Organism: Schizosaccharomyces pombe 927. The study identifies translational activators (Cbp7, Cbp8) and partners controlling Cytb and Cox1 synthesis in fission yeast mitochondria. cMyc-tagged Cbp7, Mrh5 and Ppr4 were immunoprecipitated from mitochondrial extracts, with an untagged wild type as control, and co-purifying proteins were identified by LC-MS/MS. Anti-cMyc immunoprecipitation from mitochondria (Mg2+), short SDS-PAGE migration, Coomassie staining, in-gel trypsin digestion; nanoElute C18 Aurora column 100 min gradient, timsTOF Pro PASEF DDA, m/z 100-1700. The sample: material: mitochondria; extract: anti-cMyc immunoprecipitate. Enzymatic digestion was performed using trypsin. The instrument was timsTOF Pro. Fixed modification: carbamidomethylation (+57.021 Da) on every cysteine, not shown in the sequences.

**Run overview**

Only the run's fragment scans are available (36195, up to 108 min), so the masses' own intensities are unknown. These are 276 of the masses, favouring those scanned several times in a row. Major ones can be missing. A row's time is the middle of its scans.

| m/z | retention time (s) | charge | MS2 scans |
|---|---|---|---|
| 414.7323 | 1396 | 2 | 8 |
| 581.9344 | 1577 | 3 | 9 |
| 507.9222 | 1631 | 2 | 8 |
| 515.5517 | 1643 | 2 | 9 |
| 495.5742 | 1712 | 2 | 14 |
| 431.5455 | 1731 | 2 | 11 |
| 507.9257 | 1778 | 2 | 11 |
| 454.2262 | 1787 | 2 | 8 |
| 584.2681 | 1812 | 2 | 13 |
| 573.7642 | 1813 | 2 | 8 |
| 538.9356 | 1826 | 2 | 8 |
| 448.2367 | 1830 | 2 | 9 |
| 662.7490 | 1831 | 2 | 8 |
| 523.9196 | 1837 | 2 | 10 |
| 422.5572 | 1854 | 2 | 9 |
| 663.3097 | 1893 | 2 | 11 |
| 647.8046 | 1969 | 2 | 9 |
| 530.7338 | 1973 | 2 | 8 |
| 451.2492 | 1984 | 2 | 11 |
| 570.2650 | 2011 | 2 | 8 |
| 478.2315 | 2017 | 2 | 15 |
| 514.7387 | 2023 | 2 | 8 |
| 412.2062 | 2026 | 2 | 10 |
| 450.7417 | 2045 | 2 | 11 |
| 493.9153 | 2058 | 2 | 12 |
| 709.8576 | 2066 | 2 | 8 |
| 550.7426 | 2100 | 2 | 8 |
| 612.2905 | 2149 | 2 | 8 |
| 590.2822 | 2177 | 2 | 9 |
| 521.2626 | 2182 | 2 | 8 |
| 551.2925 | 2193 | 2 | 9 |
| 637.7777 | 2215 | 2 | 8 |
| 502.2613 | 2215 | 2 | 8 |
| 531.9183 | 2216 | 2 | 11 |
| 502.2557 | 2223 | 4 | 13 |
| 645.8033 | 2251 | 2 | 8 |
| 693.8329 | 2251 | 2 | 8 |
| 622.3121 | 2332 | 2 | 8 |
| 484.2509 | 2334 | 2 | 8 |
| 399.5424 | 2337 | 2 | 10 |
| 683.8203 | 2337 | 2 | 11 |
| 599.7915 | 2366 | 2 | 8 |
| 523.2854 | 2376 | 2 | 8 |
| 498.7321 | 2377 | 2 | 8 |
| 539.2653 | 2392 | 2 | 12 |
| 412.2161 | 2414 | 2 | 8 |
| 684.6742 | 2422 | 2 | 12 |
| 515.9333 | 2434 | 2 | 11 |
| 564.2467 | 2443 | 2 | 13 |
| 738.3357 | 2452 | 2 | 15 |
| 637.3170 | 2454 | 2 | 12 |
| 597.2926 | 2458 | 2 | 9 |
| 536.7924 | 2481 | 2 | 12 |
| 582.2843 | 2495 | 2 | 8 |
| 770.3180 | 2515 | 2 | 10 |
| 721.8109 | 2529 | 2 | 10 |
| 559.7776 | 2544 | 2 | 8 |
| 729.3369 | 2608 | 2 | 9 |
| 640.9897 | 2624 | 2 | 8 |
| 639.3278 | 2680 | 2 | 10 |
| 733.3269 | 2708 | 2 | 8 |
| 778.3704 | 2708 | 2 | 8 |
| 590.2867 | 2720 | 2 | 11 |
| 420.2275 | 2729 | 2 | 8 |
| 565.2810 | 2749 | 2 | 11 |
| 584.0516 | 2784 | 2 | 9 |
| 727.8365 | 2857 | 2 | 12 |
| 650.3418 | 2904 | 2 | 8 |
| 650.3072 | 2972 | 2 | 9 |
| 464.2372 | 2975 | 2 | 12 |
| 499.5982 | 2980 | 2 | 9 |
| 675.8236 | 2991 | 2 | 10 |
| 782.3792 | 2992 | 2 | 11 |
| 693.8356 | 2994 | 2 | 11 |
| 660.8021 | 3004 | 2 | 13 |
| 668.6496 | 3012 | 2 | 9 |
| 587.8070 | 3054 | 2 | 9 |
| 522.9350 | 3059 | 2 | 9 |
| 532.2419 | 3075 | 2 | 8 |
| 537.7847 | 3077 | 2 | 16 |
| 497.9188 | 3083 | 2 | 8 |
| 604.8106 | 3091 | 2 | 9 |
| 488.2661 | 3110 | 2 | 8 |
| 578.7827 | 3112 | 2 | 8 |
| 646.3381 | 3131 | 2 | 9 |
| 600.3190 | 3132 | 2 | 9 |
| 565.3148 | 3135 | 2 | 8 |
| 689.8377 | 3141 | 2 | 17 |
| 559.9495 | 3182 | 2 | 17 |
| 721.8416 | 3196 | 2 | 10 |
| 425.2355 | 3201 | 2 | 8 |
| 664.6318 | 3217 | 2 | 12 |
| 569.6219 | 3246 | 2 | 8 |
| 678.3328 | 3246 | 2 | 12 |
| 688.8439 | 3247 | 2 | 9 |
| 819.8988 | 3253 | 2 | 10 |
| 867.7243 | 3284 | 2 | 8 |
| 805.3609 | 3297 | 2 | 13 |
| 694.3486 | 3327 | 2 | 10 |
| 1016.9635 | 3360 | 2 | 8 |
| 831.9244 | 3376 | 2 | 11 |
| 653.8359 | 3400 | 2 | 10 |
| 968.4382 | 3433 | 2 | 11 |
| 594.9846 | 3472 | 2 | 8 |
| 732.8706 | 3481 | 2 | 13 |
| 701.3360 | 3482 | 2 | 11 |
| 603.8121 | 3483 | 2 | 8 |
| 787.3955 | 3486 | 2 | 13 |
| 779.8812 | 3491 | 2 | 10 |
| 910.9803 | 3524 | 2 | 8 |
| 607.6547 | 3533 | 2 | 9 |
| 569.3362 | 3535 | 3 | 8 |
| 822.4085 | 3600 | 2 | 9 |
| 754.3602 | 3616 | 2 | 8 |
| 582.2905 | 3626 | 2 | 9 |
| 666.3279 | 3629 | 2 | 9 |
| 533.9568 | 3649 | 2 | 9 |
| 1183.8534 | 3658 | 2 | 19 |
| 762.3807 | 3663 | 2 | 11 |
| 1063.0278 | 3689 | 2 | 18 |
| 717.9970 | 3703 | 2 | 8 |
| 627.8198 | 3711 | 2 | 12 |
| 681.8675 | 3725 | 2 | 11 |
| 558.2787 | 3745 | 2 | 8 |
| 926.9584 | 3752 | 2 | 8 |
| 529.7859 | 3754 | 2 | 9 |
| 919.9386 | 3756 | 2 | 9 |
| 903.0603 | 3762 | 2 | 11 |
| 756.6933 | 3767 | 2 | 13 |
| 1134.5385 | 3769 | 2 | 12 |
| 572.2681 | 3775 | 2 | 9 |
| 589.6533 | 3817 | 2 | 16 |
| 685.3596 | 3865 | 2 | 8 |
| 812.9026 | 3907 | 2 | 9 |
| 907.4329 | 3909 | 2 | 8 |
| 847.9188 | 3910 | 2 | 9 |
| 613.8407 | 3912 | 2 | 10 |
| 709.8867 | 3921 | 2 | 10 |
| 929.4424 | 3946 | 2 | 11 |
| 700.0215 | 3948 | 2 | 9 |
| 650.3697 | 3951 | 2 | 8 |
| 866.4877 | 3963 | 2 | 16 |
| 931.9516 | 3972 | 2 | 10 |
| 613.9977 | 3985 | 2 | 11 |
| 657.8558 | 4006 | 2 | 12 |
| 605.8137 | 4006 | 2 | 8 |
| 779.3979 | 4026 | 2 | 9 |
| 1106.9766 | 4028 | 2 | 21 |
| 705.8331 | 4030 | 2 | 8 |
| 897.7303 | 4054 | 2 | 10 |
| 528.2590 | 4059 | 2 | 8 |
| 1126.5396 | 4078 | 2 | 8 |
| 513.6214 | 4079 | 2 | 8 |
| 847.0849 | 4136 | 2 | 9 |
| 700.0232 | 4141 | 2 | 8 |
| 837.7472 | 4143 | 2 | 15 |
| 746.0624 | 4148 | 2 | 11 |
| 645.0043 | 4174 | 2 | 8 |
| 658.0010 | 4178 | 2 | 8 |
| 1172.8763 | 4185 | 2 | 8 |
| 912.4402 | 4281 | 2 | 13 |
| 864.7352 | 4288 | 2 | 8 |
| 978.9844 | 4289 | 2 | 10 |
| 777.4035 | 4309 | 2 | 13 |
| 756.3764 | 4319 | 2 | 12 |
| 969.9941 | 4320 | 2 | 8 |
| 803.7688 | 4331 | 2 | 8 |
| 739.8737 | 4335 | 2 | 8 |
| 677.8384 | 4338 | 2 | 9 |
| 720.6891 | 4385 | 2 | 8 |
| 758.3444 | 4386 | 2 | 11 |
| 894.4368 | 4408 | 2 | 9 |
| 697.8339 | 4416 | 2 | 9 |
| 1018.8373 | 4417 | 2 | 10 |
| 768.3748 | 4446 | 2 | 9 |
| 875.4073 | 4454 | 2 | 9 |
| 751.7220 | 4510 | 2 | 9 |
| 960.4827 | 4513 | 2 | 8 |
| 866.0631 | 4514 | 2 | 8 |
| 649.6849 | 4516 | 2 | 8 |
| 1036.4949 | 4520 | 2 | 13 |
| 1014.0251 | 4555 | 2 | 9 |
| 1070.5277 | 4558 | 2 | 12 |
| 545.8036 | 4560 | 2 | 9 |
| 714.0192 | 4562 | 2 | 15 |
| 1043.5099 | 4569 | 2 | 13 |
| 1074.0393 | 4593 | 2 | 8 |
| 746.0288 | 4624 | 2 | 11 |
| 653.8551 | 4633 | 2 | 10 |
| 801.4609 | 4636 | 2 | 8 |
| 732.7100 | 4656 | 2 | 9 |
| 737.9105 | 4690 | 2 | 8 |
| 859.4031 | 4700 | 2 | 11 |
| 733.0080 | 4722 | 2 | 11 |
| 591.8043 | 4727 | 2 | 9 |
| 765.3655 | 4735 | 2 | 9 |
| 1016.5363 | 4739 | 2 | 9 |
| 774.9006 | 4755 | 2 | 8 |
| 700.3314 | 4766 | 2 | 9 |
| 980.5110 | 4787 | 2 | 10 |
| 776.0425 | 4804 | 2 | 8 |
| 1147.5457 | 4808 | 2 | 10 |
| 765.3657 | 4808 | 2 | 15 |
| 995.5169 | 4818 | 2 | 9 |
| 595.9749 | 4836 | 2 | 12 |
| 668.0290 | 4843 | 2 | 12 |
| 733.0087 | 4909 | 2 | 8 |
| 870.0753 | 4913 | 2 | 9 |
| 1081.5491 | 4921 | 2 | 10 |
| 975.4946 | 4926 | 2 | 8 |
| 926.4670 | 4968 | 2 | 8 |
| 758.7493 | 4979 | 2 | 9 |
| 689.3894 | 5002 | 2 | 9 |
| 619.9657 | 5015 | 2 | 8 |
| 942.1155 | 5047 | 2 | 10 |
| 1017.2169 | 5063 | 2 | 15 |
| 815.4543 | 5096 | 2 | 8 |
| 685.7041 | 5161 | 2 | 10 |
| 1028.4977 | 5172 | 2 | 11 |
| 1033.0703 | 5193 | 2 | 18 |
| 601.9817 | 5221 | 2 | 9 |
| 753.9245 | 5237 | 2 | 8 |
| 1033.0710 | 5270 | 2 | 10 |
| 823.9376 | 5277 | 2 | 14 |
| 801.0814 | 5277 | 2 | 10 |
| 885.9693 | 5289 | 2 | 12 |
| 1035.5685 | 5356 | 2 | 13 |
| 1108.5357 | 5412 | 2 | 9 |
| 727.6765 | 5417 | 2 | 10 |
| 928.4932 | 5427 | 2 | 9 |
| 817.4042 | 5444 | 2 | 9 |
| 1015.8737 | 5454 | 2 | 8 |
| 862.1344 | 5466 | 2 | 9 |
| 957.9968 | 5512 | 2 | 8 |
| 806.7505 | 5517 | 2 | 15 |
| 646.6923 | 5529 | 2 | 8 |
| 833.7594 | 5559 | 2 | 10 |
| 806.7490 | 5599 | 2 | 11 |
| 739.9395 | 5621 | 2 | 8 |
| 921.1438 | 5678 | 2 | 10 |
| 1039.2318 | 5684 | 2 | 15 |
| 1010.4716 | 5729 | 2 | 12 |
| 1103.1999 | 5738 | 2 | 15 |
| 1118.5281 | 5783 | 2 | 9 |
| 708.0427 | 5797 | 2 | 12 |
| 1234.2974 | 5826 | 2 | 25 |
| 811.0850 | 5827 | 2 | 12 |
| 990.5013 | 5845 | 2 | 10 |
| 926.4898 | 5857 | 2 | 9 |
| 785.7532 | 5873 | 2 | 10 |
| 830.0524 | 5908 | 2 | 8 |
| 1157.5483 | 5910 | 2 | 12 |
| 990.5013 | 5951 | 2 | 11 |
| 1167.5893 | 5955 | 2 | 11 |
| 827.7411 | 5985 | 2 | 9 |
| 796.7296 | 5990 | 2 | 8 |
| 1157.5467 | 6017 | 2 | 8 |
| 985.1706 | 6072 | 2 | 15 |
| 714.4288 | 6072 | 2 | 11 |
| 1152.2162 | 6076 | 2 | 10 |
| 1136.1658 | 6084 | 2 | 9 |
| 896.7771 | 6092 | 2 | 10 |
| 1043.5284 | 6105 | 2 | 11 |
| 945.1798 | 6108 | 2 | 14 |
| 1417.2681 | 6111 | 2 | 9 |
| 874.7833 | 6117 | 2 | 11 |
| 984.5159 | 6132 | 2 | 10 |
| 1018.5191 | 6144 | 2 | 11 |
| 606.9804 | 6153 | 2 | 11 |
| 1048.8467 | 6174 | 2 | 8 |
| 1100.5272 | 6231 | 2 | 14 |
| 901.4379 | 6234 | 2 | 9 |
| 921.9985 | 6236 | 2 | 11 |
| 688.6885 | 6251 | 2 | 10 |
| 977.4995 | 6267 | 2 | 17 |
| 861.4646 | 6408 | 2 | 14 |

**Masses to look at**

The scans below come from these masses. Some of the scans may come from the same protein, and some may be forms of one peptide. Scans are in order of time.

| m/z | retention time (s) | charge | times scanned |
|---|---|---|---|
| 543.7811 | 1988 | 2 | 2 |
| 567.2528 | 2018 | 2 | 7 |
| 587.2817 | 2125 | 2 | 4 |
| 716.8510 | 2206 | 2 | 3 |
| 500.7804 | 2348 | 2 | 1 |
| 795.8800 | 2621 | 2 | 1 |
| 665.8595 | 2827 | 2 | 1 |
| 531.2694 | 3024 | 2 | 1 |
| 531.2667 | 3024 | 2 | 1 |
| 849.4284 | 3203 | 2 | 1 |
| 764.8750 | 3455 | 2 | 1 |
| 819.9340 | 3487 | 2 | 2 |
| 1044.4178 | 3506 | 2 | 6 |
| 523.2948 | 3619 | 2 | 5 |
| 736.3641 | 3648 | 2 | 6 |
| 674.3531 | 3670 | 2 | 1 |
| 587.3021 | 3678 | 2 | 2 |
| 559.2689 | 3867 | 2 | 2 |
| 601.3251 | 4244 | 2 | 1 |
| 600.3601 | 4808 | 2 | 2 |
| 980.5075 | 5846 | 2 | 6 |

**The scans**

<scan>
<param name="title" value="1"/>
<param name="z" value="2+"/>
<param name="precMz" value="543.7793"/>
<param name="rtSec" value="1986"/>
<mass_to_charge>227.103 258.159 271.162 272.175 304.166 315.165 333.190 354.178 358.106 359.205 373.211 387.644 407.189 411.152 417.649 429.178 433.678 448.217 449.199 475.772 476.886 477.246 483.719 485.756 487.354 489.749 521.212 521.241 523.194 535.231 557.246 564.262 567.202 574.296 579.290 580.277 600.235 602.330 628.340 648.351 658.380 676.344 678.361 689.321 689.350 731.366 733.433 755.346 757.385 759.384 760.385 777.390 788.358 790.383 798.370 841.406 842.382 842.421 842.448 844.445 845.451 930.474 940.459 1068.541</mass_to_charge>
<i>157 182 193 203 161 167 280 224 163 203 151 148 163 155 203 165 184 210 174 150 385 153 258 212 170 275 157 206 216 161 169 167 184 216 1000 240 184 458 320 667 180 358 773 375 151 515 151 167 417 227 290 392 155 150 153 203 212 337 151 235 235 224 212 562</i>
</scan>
Interpreted peaks: a2 = 258.16, y4 = 574.30, a6 = 648.35, b6 = 676.34, b7-H2O = 759.38, b7 = 777.39, y8 = 930.47, b8 = 940.46
Call: REIGGYTYK
Probability correct: 0.75
Lower-ranked matches: nothing close

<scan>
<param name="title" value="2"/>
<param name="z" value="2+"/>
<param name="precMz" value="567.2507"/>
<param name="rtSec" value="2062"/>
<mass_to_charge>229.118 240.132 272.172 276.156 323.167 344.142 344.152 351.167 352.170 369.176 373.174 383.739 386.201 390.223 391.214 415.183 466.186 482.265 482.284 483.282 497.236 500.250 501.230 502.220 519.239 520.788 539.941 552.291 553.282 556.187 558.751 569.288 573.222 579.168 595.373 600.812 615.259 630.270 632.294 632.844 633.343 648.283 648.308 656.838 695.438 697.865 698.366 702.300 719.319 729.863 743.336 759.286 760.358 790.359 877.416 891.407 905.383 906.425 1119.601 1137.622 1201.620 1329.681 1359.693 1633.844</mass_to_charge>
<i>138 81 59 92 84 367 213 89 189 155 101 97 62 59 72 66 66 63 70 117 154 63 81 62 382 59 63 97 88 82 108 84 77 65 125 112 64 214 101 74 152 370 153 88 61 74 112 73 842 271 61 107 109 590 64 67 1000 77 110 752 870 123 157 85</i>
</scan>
Interpreted peaks: b2 = 229.12, y2 = 276.16, b3 = 344.14, y3-NH3 = 373.17, b4 = 415.18, y4-H2O = 501.23, y4-NH3 = 502.22, y4 = 519.24, b6 = 615.26, y5-H2O = 630.27, y5 = 648.28, y6-NH3 = 702.30, y6 = 719.32, y7 = 790.36, y8 = 905.38
Call: DLDAAEENEK
Probability correct: 0.99
Lower-ranked matches: nothing close

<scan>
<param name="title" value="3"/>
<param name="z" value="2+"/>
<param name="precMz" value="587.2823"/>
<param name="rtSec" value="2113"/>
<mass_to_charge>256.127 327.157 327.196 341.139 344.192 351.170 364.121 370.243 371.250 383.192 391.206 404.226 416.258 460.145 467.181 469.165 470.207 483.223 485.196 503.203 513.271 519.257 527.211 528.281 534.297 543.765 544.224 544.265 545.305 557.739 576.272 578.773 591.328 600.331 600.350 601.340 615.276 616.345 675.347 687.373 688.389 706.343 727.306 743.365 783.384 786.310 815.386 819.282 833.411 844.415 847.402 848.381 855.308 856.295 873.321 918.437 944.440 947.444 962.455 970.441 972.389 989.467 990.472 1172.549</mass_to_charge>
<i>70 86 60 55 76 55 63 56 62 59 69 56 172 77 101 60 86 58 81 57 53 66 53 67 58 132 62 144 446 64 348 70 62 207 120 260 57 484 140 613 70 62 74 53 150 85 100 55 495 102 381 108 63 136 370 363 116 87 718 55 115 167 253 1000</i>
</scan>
Interpreted peaks: b3 = 256.13, y6(2+) = 344.19, y3-H2O = 370.24, y10(2+) = 543.77, y10(2+) iso1 = 544.27, p-NH3(2+) = 578.77, y5 = 600.33, y6 = 687.37, b8 = 786.31, y7 = 847.40, y8 = 918.44, y9 = 989.47
Call: SPAACSPDQLK
Probability correct: 0.99
Lower-ranked matches: nothing close
Probably mixed in: VIEGTVGDQTR, charge 2, m/z 587.81; its peaks: y3 = 404.23, y5 = 576.27, y6 = 675.35, y8 = 833.41, y9 = 962.46

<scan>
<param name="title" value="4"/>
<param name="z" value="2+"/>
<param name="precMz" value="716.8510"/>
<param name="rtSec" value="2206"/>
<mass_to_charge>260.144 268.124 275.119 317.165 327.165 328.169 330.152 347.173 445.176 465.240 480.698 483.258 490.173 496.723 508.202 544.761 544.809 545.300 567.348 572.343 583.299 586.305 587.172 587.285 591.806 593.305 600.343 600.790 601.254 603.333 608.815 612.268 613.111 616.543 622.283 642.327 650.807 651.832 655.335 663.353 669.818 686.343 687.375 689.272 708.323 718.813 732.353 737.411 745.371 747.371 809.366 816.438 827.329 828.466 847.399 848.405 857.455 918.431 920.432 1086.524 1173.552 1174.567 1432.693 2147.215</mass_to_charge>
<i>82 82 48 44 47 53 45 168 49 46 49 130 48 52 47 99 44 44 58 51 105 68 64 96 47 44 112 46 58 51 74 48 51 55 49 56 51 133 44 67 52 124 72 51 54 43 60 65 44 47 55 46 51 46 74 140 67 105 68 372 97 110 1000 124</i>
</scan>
Compared with scan 3, the neutral mass is about 259.14 Da heavier. Shared peaks include that scan's y5, y6, y7 and y8.
Interpreted peaks: b2 = 260.14, int SPAA = 327.17, b3-NH3 = 330.15, b3 = 347.17, y5-NH3 = 583.30, b6 = 586.31, y11(2+) = 587.29, y5 = 600.34, y12-H2O(2+) = 642.33, y6 = 687.38, p-NH3(2+) = 708.32, y7 = 847.40, y8 = 918.43, y10 = 1086.52, y11 = 1173.55, p = 1432.69
Call: MKSPAACSPDQLK
Probability correct: 0.99
Lower-ranked matches: nothing close

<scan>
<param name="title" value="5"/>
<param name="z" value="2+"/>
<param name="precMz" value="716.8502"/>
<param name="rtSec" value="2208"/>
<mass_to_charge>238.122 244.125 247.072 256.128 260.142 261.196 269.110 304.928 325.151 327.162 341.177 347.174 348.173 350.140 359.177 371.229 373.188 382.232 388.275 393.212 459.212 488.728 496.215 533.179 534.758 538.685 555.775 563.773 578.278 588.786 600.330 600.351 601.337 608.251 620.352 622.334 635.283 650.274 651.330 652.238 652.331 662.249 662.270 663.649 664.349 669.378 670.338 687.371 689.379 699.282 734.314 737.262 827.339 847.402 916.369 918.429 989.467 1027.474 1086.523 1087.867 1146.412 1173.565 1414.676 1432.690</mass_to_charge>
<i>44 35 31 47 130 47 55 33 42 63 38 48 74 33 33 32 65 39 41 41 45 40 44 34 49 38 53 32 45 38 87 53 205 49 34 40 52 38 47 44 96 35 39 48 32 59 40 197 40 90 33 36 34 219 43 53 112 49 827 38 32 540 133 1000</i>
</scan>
Same precursor as scan 4 and at about the same time. The peaks in common include that scan's b2, b3, y5, y6, y7, y8, y10 and y11.
Interpreted peaks: int SPA = 256.13, b2 = 260.14, b3 = 347.17, y3-NH3 = 371.23, y10-H2O(2+) = 534.76, y11-H2O(2+) = 578.28, y5 = 600.33, b12-NH3(2+) = 635.28, y12(2+) = 651.33, y6-NH3 = 670.34, y6 = 687.37, y7 = 847.40, y8 = 918.43, y9 = 989.47, y10 = 1086.52, y11 = 1173.57, p = 1432.69
Call: MKSPAACSPDQLK
Probability correct: 0.99
Lower-ranked matches: nothing close

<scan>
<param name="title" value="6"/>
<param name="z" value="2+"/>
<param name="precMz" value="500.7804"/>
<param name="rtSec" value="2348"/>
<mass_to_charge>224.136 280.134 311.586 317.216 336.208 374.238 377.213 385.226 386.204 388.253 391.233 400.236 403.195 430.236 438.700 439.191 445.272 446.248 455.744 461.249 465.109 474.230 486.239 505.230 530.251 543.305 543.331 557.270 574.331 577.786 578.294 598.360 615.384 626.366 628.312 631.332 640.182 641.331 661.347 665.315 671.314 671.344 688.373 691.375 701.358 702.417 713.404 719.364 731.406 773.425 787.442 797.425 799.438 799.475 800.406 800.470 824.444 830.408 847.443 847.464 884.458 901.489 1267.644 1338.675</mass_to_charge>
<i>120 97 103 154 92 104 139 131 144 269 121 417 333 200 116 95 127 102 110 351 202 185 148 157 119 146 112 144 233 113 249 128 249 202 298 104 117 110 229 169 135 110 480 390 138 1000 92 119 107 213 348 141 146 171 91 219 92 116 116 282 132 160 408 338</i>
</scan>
Interpreted peaks: y4 = 461.25, y5 = 574.33, y6-NH3 = 671.34, y6 = 688.37, y7 = 787.44, y8-NH3 = 884.46, y8 = 901.49
Call: VNVNIQGTR
Probability correct: 0.99
Lower-ranked matches: nothing close

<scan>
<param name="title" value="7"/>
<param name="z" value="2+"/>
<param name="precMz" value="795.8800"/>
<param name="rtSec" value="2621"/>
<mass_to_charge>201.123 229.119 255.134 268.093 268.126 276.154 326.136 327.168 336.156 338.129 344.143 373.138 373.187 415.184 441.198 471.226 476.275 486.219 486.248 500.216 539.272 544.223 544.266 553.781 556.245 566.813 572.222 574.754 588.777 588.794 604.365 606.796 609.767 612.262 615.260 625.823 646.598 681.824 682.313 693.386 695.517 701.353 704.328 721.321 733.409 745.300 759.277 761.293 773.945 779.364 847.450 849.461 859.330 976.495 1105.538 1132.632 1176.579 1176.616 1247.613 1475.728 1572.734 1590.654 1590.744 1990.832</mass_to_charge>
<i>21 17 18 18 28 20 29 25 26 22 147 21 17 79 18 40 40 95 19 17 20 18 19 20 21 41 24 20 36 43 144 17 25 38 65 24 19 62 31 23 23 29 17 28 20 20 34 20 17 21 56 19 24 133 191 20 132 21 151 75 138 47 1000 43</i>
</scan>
Compared with scan 2, the neutral mass is about 457.26 Da heavier. Shared peaks include that scan's b2, b3, b4, b6 and y2. Shifted by that mass: that scan's y4 to 976.50 (y8 here), y5 to 1105.54 (y9 here), y6 to 1176.58 (y10 here), y7 to 1247.61 (y11 here).
Interpreted peaks: a2 = 201.12, b2 = 229.12, y2 = 276.15, b3-H2O = 326.14, b3 = 344.14, int EEN = 373.14, b4 = 415.18, y4 = 476.28, b5 = 486.22, y9-H2O(2+) = 544.27, y10(2+) = 588.79, y5 = 604.37, b6 = 615.26, y12(2+) = 681.82, y6 = 733.41, y7 = 847.45, y8 = 976.50, y9 = 1105.54, y10 = 1176.58, y11 = 1247.61, y13 = 1475.73, p = 1590.74
Call: DLDAAEENEKSLEK
Probability correct: 0.99
Lower-ranked matches: nothing close

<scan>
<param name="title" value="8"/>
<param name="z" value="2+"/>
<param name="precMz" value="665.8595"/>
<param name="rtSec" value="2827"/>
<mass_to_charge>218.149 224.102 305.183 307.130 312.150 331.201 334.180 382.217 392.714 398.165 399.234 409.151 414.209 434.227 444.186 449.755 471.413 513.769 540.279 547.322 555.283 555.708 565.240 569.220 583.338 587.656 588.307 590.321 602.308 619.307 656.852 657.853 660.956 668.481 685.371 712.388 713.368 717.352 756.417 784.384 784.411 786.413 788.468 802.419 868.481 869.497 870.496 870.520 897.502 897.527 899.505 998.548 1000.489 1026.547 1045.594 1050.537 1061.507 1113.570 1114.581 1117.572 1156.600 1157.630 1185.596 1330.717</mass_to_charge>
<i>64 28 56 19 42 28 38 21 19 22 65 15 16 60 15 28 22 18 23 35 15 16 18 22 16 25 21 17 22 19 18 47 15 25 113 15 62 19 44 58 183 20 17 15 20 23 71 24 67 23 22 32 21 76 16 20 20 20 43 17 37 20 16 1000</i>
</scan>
Interpreted peaks: y2 = 218.15, y3 = 305.18, b6(2+) = 392.71, b3 = 399.23, int REQ = 414.21, y4 = 434.23, int EQW = 444.19, b8(2+) = 513.77, p-H2O(2+) = 656.85, b5 = 713.37, a6 = 756.42, b6 = 784.41, y7-H2O = 786.41, a7 = 869.50, b7 = 897.50, a8 = 998.55, b8 = 1026.55, y9 = 1061.51, b9 = 1113.57, p = 1330.72
Call: IREQWALESAK
Probability correct: 0.99
Lower-ranked matches: nothing close

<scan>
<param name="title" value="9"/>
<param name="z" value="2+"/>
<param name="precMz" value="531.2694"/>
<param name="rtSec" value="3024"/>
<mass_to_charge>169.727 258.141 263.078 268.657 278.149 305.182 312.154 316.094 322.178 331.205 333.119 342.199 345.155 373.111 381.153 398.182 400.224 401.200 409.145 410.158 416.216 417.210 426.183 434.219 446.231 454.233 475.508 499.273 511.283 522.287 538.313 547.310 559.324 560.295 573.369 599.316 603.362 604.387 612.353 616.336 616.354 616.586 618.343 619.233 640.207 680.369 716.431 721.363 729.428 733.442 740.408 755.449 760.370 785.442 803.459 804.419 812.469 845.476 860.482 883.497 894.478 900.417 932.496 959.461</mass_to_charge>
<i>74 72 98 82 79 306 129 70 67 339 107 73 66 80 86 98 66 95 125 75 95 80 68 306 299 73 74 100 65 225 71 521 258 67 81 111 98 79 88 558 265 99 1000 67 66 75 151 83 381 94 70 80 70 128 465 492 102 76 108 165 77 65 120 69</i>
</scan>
Interpreted peaks: y3 = 305.18, int ALES = 401.20, y4-H2O = 416.22, b3-H2O = 426.18, y4 = 434.22, y5 = 547.31, y6 = 618.34, y7 = 804.42, y8 = 932.50
Call: EQWALESAK
Probability correct: 0.95
Lower-ranked matches: nothing close

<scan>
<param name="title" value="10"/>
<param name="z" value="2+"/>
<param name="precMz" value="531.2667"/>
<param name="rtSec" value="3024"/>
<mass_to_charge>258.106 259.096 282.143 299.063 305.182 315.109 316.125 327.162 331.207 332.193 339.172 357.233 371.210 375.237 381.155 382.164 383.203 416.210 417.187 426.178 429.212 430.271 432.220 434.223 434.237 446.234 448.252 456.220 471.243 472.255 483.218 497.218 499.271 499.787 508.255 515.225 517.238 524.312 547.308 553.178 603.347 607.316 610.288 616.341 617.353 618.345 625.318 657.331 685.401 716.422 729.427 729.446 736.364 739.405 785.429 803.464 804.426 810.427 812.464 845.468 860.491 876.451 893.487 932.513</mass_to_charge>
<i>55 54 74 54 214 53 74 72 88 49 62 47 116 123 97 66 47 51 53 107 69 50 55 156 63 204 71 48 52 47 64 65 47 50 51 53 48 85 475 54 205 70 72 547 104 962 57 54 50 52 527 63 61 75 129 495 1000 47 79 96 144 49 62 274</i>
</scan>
Same precursor as scan 9 and at about the same time. Recurring here: scan 9's y3, y4, y5, y6 and y7.
Interpreted peaks: b2 = 258.11, y3 = 305.18, int WAL = 371.21, y4-H2O = 416.21, b3-H2O = 426.18, y4 = 434.22, b4-H2O = 497.22, b4 = 515.23, y5 = 547.31, y6 = 618.35, y7 = 804.43
Call: EQWALESAK
Probability correct: 0.90
Lower-ranked matches: nothing close

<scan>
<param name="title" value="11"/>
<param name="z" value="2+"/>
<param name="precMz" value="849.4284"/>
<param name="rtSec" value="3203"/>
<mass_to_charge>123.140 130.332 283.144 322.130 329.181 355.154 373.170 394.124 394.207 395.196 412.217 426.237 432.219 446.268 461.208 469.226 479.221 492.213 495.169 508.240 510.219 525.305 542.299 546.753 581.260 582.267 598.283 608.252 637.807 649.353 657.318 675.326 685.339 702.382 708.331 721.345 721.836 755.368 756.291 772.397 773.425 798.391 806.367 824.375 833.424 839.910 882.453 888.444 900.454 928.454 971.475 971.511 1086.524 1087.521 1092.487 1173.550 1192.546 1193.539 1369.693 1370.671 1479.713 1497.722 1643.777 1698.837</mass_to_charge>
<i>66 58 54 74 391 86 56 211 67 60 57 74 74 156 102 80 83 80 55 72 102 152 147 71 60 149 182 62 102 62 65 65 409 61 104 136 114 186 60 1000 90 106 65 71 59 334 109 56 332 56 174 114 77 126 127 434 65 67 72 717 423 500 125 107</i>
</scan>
Interpreted peaks: b3 = 329.18, int VSDA = 373.17, int QPVS = 412.22, b4 = 426.24, y4 = 446.27, b5 = 525.31, int PVSDAQ = 598.28, y13(2+) = 685.34, y7-NH3 = 755.37, y7 = 772.40, b8 = 798.39, y8-H2O = 882.45, y8 = 900.45, y9 = 971.48, y10 = 1086.52, y11 = 1173.55, y13 = 1369.69, y14-H2O = 1479.71, y14 = 1497.72
Call: SIQPVSDAQPNDSALR
Probability correct: 0.99
Lower-ranked matches: nothing close

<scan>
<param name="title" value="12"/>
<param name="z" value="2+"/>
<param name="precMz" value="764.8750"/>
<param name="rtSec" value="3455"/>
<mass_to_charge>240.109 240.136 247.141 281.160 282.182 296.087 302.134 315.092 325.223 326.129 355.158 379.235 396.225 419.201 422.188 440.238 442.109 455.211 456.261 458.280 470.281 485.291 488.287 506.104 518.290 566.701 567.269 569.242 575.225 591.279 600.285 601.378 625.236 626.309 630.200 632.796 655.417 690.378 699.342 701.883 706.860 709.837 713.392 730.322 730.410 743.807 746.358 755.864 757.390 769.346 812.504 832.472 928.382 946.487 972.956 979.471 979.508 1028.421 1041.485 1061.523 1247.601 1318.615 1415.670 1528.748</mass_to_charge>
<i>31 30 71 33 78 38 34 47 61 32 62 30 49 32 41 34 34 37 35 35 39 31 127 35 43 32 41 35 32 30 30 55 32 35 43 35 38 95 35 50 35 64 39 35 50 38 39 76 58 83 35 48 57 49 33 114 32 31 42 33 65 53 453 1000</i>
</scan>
Interpreted peaks: int PAA = 240.14, b3 = 282.18, y5 = 488.29, y6 = 601.38, y14-H2O(2+) = 699.34, y7-NH3 = 713.39, y7 = 730.41, p-H2O(2+) = 755.86, b9 = 928.38, y9 = 946.49, b10 = 1041.49, y10 = 1061.52, y13 = 1318.62, y14 = 1415.67, p = 1528.75
Call: LPAADDDTEIANVGK
Probability correct: 0.99
Lower-ranked matches: nothing close

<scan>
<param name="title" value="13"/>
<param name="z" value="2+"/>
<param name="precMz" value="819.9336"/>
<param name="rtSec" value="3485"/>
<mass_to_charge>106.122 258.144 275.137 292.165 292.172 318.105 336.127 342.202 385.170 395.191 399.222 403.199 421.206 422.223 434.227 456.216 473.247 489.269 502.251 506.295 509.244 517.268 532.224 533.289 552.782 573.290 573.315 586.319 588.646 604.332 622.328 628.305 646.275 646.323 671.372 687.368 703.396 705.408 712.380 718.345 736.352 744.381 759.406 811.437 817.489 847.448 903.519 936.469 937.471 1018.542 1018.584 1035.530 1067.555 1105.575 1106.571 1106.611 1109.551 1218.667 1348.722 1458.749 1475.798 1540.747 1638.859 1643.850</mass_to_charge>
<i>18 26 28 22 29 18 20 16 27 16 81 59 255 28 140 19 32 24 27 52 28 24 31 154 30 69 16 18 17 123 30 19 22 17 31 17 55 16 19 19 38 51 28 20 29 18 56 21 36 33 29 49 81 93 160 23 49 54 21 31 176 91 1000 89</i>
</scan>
Interpreted peaks: y2-H2O = 258.14, b2-NH3 = 275.14, b2 = 292.17, b3-H2O = 403.20, b3 = 421.21, y4 = 434.23, b4-NH3 = 517.27, y5 = 533.29, y6-H2O = 586.32, y6 = 604.33, y7 = 703.40, b6-H2O = 718.35, b6 = 736.35, y9 = 903.52, b8 = 936.47, y10 = 1018.54, b9 = 1035.53, y11 = 1105.58, b10 = 1106.57, y12 = 1218.67, y14-NH3 = 1458.75, y14 = 1475.80, p = 1638.86
Call: YKEISDSLVAVSAEK
Probability correct: 0.99
Lower-ranked matches: nothing close

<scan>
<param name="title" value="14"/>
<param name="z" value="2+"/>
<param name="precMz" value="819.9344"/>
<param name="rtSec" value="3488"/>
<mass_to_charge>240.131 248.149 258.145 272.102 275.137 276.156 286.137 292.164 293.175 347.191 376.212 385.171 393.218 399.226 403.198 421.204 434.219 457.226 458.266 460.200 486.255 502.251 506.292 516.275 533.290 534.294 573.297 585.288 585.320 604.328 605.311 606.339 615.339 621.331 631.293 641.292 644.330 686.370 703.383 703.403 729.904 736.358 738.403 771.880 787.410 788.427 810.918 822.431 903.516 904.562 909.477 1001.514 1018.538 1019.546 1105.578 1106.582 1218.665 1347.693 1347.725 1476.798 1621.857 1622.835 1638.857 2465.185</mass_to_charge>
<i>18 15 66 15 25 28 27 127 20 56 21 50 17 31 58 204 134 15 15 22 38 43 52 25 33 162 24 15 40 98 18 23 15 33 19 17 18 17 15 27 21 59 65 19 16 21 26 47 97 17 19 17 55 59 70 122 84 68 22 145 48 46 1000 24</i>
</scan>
Same precursor as scan 13 and at about the same time. Recurring here: scan 13's y4, y5, y6, y7, y9, y10, y11 and y12.
Interpreted peaks: y2-H2O = 258.15, b2-NH3 = 275.14, y2 = 276.16, b2 = 292.16, y3 = 347.19, a3 = 393.22, b3-H2O = 403.20, b3 = 421.20, y4 = 434.22, b4-H2O = 516.28, y5 = 533.29, b4 = 534.29, y6 = 604.33, b5 = 621.33, y7-NH3 = 686.37, y7 = 703.40, b6 = 736.36, y14(2+) = 738.40, p-H2O(2+) = 810.92, y9 = 903.52, y10-NH3 = 1001.51, y10 = 1018.54, y10 iso1 = 1019.55, y11 = 1105.58, b10 = 1106.58, y12 = 1218.67, y13 = 1347.69, p = 1638.86
Call: YKEISDSLVAVSAEK
Probability correct: 0.99
Lower-ranked matches: nothing close

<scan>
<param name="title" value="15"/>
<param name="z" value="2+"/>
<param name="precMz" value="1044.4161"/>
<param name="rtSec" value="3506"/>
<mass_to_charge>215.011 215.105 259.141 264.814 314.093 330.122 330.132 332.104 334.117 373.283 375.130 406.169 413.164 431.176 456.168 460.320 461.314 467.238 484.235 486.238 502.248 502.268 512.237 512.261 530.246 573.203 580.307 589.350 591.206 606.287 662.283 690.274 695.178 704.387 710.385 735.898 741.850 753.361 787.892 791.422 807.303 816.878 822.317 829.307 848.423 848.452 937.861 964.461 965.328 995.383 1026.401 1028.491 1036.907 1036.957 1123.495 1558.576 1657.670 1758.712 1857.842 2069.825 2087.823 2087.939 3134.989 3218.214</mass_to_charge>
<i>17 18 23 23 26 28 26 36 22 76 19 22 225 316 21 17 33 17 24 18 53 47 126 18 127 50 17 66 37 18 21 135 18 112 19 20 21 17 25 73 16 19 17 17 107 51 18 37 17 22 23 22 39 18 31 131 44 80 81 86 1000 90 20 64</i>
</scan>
Interpreted peaks: b2 = 215.11, b3 = 330.13, y3 = 373.28, b4-H2O = 413.16, b4 = 431.18, y4 = 460.32, b5-H2O = 512.24, b5 = 530.25, y5 = 589.35, a6 = 662.28, b6 = 690.27, y6 = 704.39, y7 = 791.42, y8 = 848.42, b8 = 965.33, y10 = 1123.50, y13 = 1558.58, y14 = 1657.67, y15 = 1758.71, p = 2087.82
Call: VDDTVCDCCDGSDESLIK
Probability correct: 0.99
Lower-ranked matches: nothing close

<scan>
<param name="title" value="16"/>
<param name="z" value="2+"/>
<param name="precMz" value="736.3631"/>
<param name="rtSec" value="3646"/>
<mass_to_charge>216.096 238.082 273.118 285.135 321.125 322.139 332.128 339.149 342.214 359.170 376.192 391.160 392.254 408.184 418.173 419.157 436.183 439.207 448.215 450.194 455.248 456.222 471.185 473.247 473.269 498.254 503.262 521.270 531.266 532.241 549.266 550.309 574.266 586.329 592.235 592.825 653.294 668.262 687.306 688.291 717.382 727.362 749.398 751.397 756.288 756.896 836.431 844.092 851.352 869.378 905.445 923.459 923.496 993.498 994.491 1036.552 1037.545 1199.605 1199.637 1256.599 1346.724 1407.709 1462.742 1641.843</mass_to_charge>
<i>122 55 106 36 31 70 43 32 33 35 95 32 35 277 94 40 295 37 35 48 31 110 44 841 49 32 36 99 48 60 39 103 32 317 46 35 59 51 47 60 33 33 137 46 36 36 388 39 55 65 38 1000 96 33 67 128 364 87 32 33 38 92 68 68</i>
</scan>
Interpreted peaks: b2 = 216.10, b3 = 273.12, int TGY = 322.14, y3-NH3 = 359.17, y3 = 376.19, b4-H2O = 418.17, b4-NH3 = 419.16, b4 = 436.18, y4-NH3 = 456.22, y4 = 473.25, a5 = 521.27, b5-H2O = 531.27, b5-NH3 = 532.24, b5 = 549.27, y5 = 586.33, p-H2O(2+) = 727.36, y6 = 749.40, y7 = 836.43, b8-NH3 = 869.38, y8-H2O = 905.45, y8 = 923.46, y9 = 1036.55, y10 = 1199.61
Call: NTGYISSYIPSNR
Probability correct: 0.99
Lower-ranked matches: nothing close

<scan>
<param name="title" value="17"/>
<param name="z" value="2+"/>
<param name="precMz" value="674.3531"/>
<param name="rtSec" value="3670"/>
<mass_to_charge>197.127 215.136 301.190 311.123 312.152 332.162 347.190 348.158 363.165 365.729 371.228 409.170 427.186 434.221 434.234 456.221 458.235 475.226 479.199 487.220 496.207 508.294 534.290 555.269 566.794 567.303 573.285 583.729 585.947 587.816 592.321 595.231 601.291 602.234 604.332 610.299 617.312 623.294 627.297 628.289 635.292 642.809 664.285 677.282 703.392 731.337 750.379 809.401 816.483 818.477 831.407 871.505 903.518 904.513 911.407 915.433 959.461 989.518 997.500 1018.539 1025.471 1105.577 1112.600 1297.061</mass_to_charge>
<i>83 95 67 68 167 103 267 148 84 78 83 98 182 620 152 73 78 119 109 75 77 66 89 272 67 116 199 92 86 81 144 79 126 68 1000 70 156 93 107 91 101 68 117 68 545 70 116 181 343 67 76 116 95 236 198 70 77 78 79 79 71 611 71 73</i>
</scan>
Compared with scan 13, the neutral mass is about 291.16 Da lighter. Shared peaks include scan 13's y4, y6, y7, y9, y10 and y11.
Interpreted peaks: a2 = 215.14, b3-H2O = 312.15, y3 = 347.19, int SLVA = 371.23, b4-H2O = 427.19, y4 = 434.22, y6 = 604.33, b6-H2O = 627.30, y7 = 703.39, y8 = 816.48, y9 = 903.52, y10 = 1018.54, y11 = 1105.58
Call: EISDSLVAVSAEK
Probability correct: 0.99
Lower-ranked matches: nothing close

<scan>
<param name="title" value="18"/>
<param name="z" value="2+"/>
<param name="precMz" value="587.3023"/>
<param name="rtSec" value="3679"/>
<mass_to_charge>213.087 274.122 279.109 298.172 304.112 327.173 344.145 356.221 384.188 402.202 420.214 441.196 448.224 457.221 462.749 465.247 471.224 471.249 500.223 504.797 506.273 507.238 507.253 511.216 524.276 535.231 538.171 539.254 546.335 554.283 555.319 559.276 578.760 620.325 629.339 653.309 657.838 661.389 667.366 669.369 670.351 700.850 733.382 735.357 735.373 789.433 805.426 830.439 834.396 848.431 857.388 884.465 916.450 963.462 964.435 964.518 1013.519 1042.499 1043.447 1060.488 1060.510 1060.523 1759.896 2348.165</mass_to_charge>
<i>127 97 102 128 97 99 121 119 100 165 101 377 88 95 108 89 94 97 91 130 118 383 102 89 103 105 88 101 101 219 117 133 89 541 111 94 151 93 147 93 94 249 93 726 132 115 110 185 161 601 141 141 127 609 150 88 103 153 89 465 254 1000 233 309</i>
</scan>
Interpreted peaks: a3 = 298.17, int STD = 304.11, int DID = 344.15, y4-H2O = 402.20, y4 = 420.21, int PDID = 441.20, y5 = 507.24, b5 = 554.28, y6 = 620.33, b6 = 667.37, y7 = 735.36, y8-H2O = 830.44, y8 = 848.43, y9 = 963.46, y10-H2O = 1042.50, y10 = 1060.51
Call: IPDIDISTDGK
Probability correct: 0.99
Lower-ranked matches: nothing close

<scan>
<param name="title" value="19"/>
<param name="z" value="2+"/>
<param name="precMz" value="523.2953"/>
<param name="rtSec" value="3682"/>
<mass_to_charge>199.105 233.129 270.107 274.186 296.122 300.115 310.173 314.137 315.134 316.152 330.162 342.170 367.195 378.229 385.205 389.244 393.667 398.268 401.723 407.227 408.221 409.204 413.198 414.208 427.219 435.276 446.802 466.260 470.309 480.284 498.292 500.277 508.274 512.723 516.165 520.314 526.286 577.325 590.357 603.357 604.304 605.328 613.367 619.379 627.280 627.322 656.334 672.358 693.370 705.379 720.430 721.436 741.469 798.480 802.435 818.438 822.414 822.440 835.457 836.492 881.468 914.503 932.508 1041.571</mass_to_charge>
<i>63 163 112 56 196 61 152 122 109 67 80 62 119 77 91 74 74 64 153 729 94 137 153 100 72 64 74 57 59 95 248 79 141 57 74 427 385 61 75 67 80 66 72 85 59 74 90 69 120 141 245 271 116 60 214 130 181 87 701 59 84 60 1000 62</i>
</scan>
Interpreted peaks: int PDT-H2O = 296.12, y2 = 310.17, int PDT = 314.14, int DTV = 316.15, y3 = 407.23, b4-H2O = 409.20, b4 = 427.22, a5 = 498.29, b5-H2O = 508.27, y4 = 520.31, b5 = 526.29, y5 = 619.38, y6 = 720.43, y7-NH3 = 818.44, y7 = 835.46, b8-H2O = 881.47, y8-H2O = 914.50, y8 = 932.51
Call: IPDTVLPYK
Probability correct: 0.90
Lower-ranked matches: nothing close

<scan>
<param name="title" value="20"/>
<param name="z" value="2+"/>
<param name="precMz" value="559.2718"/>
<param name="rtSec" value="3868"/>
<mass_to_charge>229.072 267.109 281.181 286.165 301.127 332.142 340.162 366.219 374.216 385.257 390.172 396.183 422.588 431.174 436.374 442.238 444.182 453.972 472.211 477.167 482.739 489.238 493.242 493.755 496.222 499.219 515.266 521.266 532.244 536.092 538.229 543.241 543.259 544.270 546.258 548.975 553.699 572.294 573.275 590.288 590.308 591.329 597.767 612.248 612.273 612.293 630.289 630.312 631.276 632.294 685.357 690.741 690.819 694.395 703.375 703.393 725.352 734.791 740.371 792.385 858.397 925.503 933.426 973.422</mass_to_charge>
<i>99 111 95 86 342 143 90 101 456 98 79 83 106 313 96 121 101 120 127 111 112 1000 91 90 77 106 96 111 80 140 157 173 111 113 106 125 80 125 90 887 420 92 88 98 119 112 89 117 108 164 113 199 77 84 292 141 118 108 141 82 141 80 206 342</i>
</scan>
Interpreted peaks: no assignments
Call: unidentified

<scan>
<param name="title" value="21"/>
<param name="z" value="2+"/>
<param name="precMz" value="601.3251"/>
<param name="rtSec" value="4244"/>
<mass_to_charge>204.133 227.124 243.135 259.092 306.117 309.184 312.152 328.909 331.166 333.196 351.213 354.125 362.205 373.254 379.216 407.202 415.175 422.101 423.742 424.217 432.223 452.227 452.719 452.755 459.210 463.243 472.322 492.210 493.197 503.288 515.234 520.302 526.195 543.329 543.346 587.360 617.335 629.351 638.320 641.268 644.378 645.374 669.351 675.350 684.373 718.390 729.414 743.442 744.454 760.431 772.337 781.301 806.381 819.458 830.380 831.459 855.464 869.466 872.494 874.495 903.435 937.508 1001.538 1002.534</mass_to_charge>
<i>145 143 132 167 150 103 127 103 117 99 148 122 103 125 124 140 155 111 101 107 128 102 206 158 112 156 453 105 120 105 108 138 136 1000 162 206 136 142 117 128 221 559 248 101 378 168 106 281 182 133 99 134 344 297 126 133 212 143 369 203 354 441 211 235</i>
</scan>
Interpreted peaks: b3-H2O = 312.15, y2 = 333.20, b4 = 459.21, y4 = 543.33, y5 = 644.38, y6 = 743.44, y7-NH3 = 855.46, b8 = 869.47, y7 = 872.49, y8 = 1001.54, y8 iso1 = 1002.53
Call: SLEEVTPIWK
Probability correct: 0.99
Lower-ranked matches: nothing close

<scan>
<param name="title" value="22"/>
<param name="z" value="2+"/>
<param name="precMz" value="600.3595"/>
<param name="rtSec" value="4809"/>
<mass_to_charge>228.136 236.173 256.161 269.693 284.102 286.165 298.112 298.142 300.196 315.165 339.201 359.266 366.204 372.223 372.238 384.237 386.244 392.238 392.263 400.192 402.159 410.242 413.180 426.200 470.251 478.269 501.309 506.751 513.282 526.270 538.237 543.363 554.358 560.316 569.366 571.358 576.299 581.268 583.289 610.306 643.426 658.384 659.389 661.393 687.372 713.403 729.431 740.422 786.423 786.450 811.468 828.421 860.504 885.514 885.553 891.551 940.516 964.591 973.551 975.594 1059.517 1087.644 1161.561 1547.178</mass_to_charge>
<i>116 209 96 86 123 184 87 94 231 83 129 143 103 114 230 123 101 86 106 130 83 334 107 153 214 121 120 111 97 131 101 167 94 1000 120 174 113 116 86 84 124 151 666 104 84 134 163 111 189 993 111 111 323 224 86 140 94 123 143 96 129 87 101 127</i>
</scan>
Interpreted peaks: int LNS = 315.17, b4-H2O = 410.24, y8-H2O(2+) = 478.27, int LVWN = 513.28, y4 = 560.32, y5 = 659.39, b8 = 940.52, y8 = 973.55
Call: ILNSLVWNIK
Probability correct: 0.90
Lower-ranked matches: nothing close

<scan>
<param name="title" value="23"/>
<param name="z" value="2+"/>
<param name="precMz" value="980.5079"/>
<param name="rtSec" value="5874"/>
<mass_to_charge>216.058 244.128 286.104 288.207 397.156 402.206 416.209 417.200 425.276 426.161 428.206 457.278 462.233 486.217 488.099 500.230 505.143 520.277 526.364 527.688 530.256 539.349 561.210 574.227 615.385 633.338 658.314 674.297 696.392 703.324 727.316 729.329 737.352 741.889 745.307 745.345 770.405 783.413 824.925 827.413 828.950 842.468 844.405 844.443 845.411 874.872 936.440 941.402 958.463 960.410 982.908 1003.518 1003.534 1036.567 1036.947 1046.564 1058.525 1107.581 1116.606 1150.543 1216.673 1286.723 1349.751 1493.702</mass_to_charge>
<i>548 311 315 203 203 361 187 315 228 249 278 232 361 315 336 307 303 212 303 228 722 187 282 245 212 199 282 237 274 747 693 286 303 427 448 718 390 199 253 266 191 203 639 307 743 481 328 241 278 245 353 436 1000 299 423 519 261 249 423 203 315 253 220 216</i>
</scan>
Interpreted peaks: b3-H2O = 286.10, y2 = 288.21, b4 = 417.20, b7 = 674.30, b8-H2O = 727.32, b8 = 745.35, y15(2+) = 828.95, b9 = 844.41, y8 = 1003.52, y9 = 1116.61, y11 = 1286.72
Call: STDLGAEAVLPLDFQDLR
Probability correct: 0.90
Lower-ranked matches: nothing close

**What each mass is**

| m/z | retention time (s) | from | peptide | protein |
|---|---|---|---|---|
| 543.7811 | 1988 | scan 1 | REIGGYTYK (uncertain) | gtb1, if the peptide is right |
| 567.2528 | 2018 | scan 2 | DLDAAEENEK | gtb1 |
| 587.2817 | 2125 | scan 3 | SPAACSPDQLK | gtb1 |
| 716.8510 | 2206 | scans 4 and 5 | MKSPAACSPDQLK | gtb1 |
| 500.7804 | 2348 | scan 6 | VNVNIQGTR | git5 |
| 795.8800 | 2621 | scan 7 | DLDAAEENEKSLEK | gtb1 |
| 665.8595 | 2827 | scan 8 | IREQWALESAK | gtb1 |
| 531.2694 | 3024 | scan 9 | EQWALESAK | gtb1 |
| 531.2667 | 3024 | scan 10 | EQWALESAK | gtb1 |
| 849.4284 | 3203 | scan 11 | SIQPVSDAQPNDSALR | acp2 |
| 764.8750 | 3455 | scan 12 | LPAADDDTEIANVGK | acp2 |
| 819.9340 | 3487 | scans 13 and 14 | YKEISDSLVAVSAEK | gtb1 |
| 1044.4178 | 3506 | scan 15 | VDDTVCDCCDGSDESLIK | gtb1 |
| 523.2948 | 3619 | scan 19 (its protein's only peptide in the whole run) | IPDTVLPYK | aap1 (rests on one peptide) |
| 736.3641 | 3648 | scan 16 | NTGYISSYIPSNR | gtb1 |
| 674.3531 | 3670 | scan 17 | EISDSLVAVSAEK | gtb1 |
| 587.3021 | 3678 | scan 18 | IPDIDISTDGK | git5 |
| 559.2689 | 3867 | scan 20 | unknown | - |
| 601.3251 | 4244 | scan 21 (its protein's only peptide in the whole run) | SLEEVTPIWK | fat1 (rests on one peptide) |
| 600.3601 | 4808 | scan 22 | ILNSLVWNIK | gtb1 |
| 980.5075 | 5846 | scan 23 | STDLGAEAVLPLDFQDLR | gtb1 |

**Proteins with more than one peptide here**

- Scans 2, 3, 4, 5, 7, 8, 9, 10, 13, 14, 15, 16, 17, 22 and 23: 12 peptides of Glucosidase 2 subunit beta (gtb1, Q9USH8). These scans cover residues 88-118, 147-157, 166-180, 193-210, 307-316, 349-362 and 466-478 of its 506 residues. Scan 1 may belong here too.
- Scans 6 and 18: 2 peptides of Guanine nucleotide-binding protein subunit beta (git5, Q10282). These scans cover residues 7-15 and 24-34 of its 305 residues.
- Scans 11 and 12: 2 peptides of F-actin-capping protein subunit beta (acp2, Q9HGP5). These scans cover residues 201-215 and 245-260 of its 268 residues.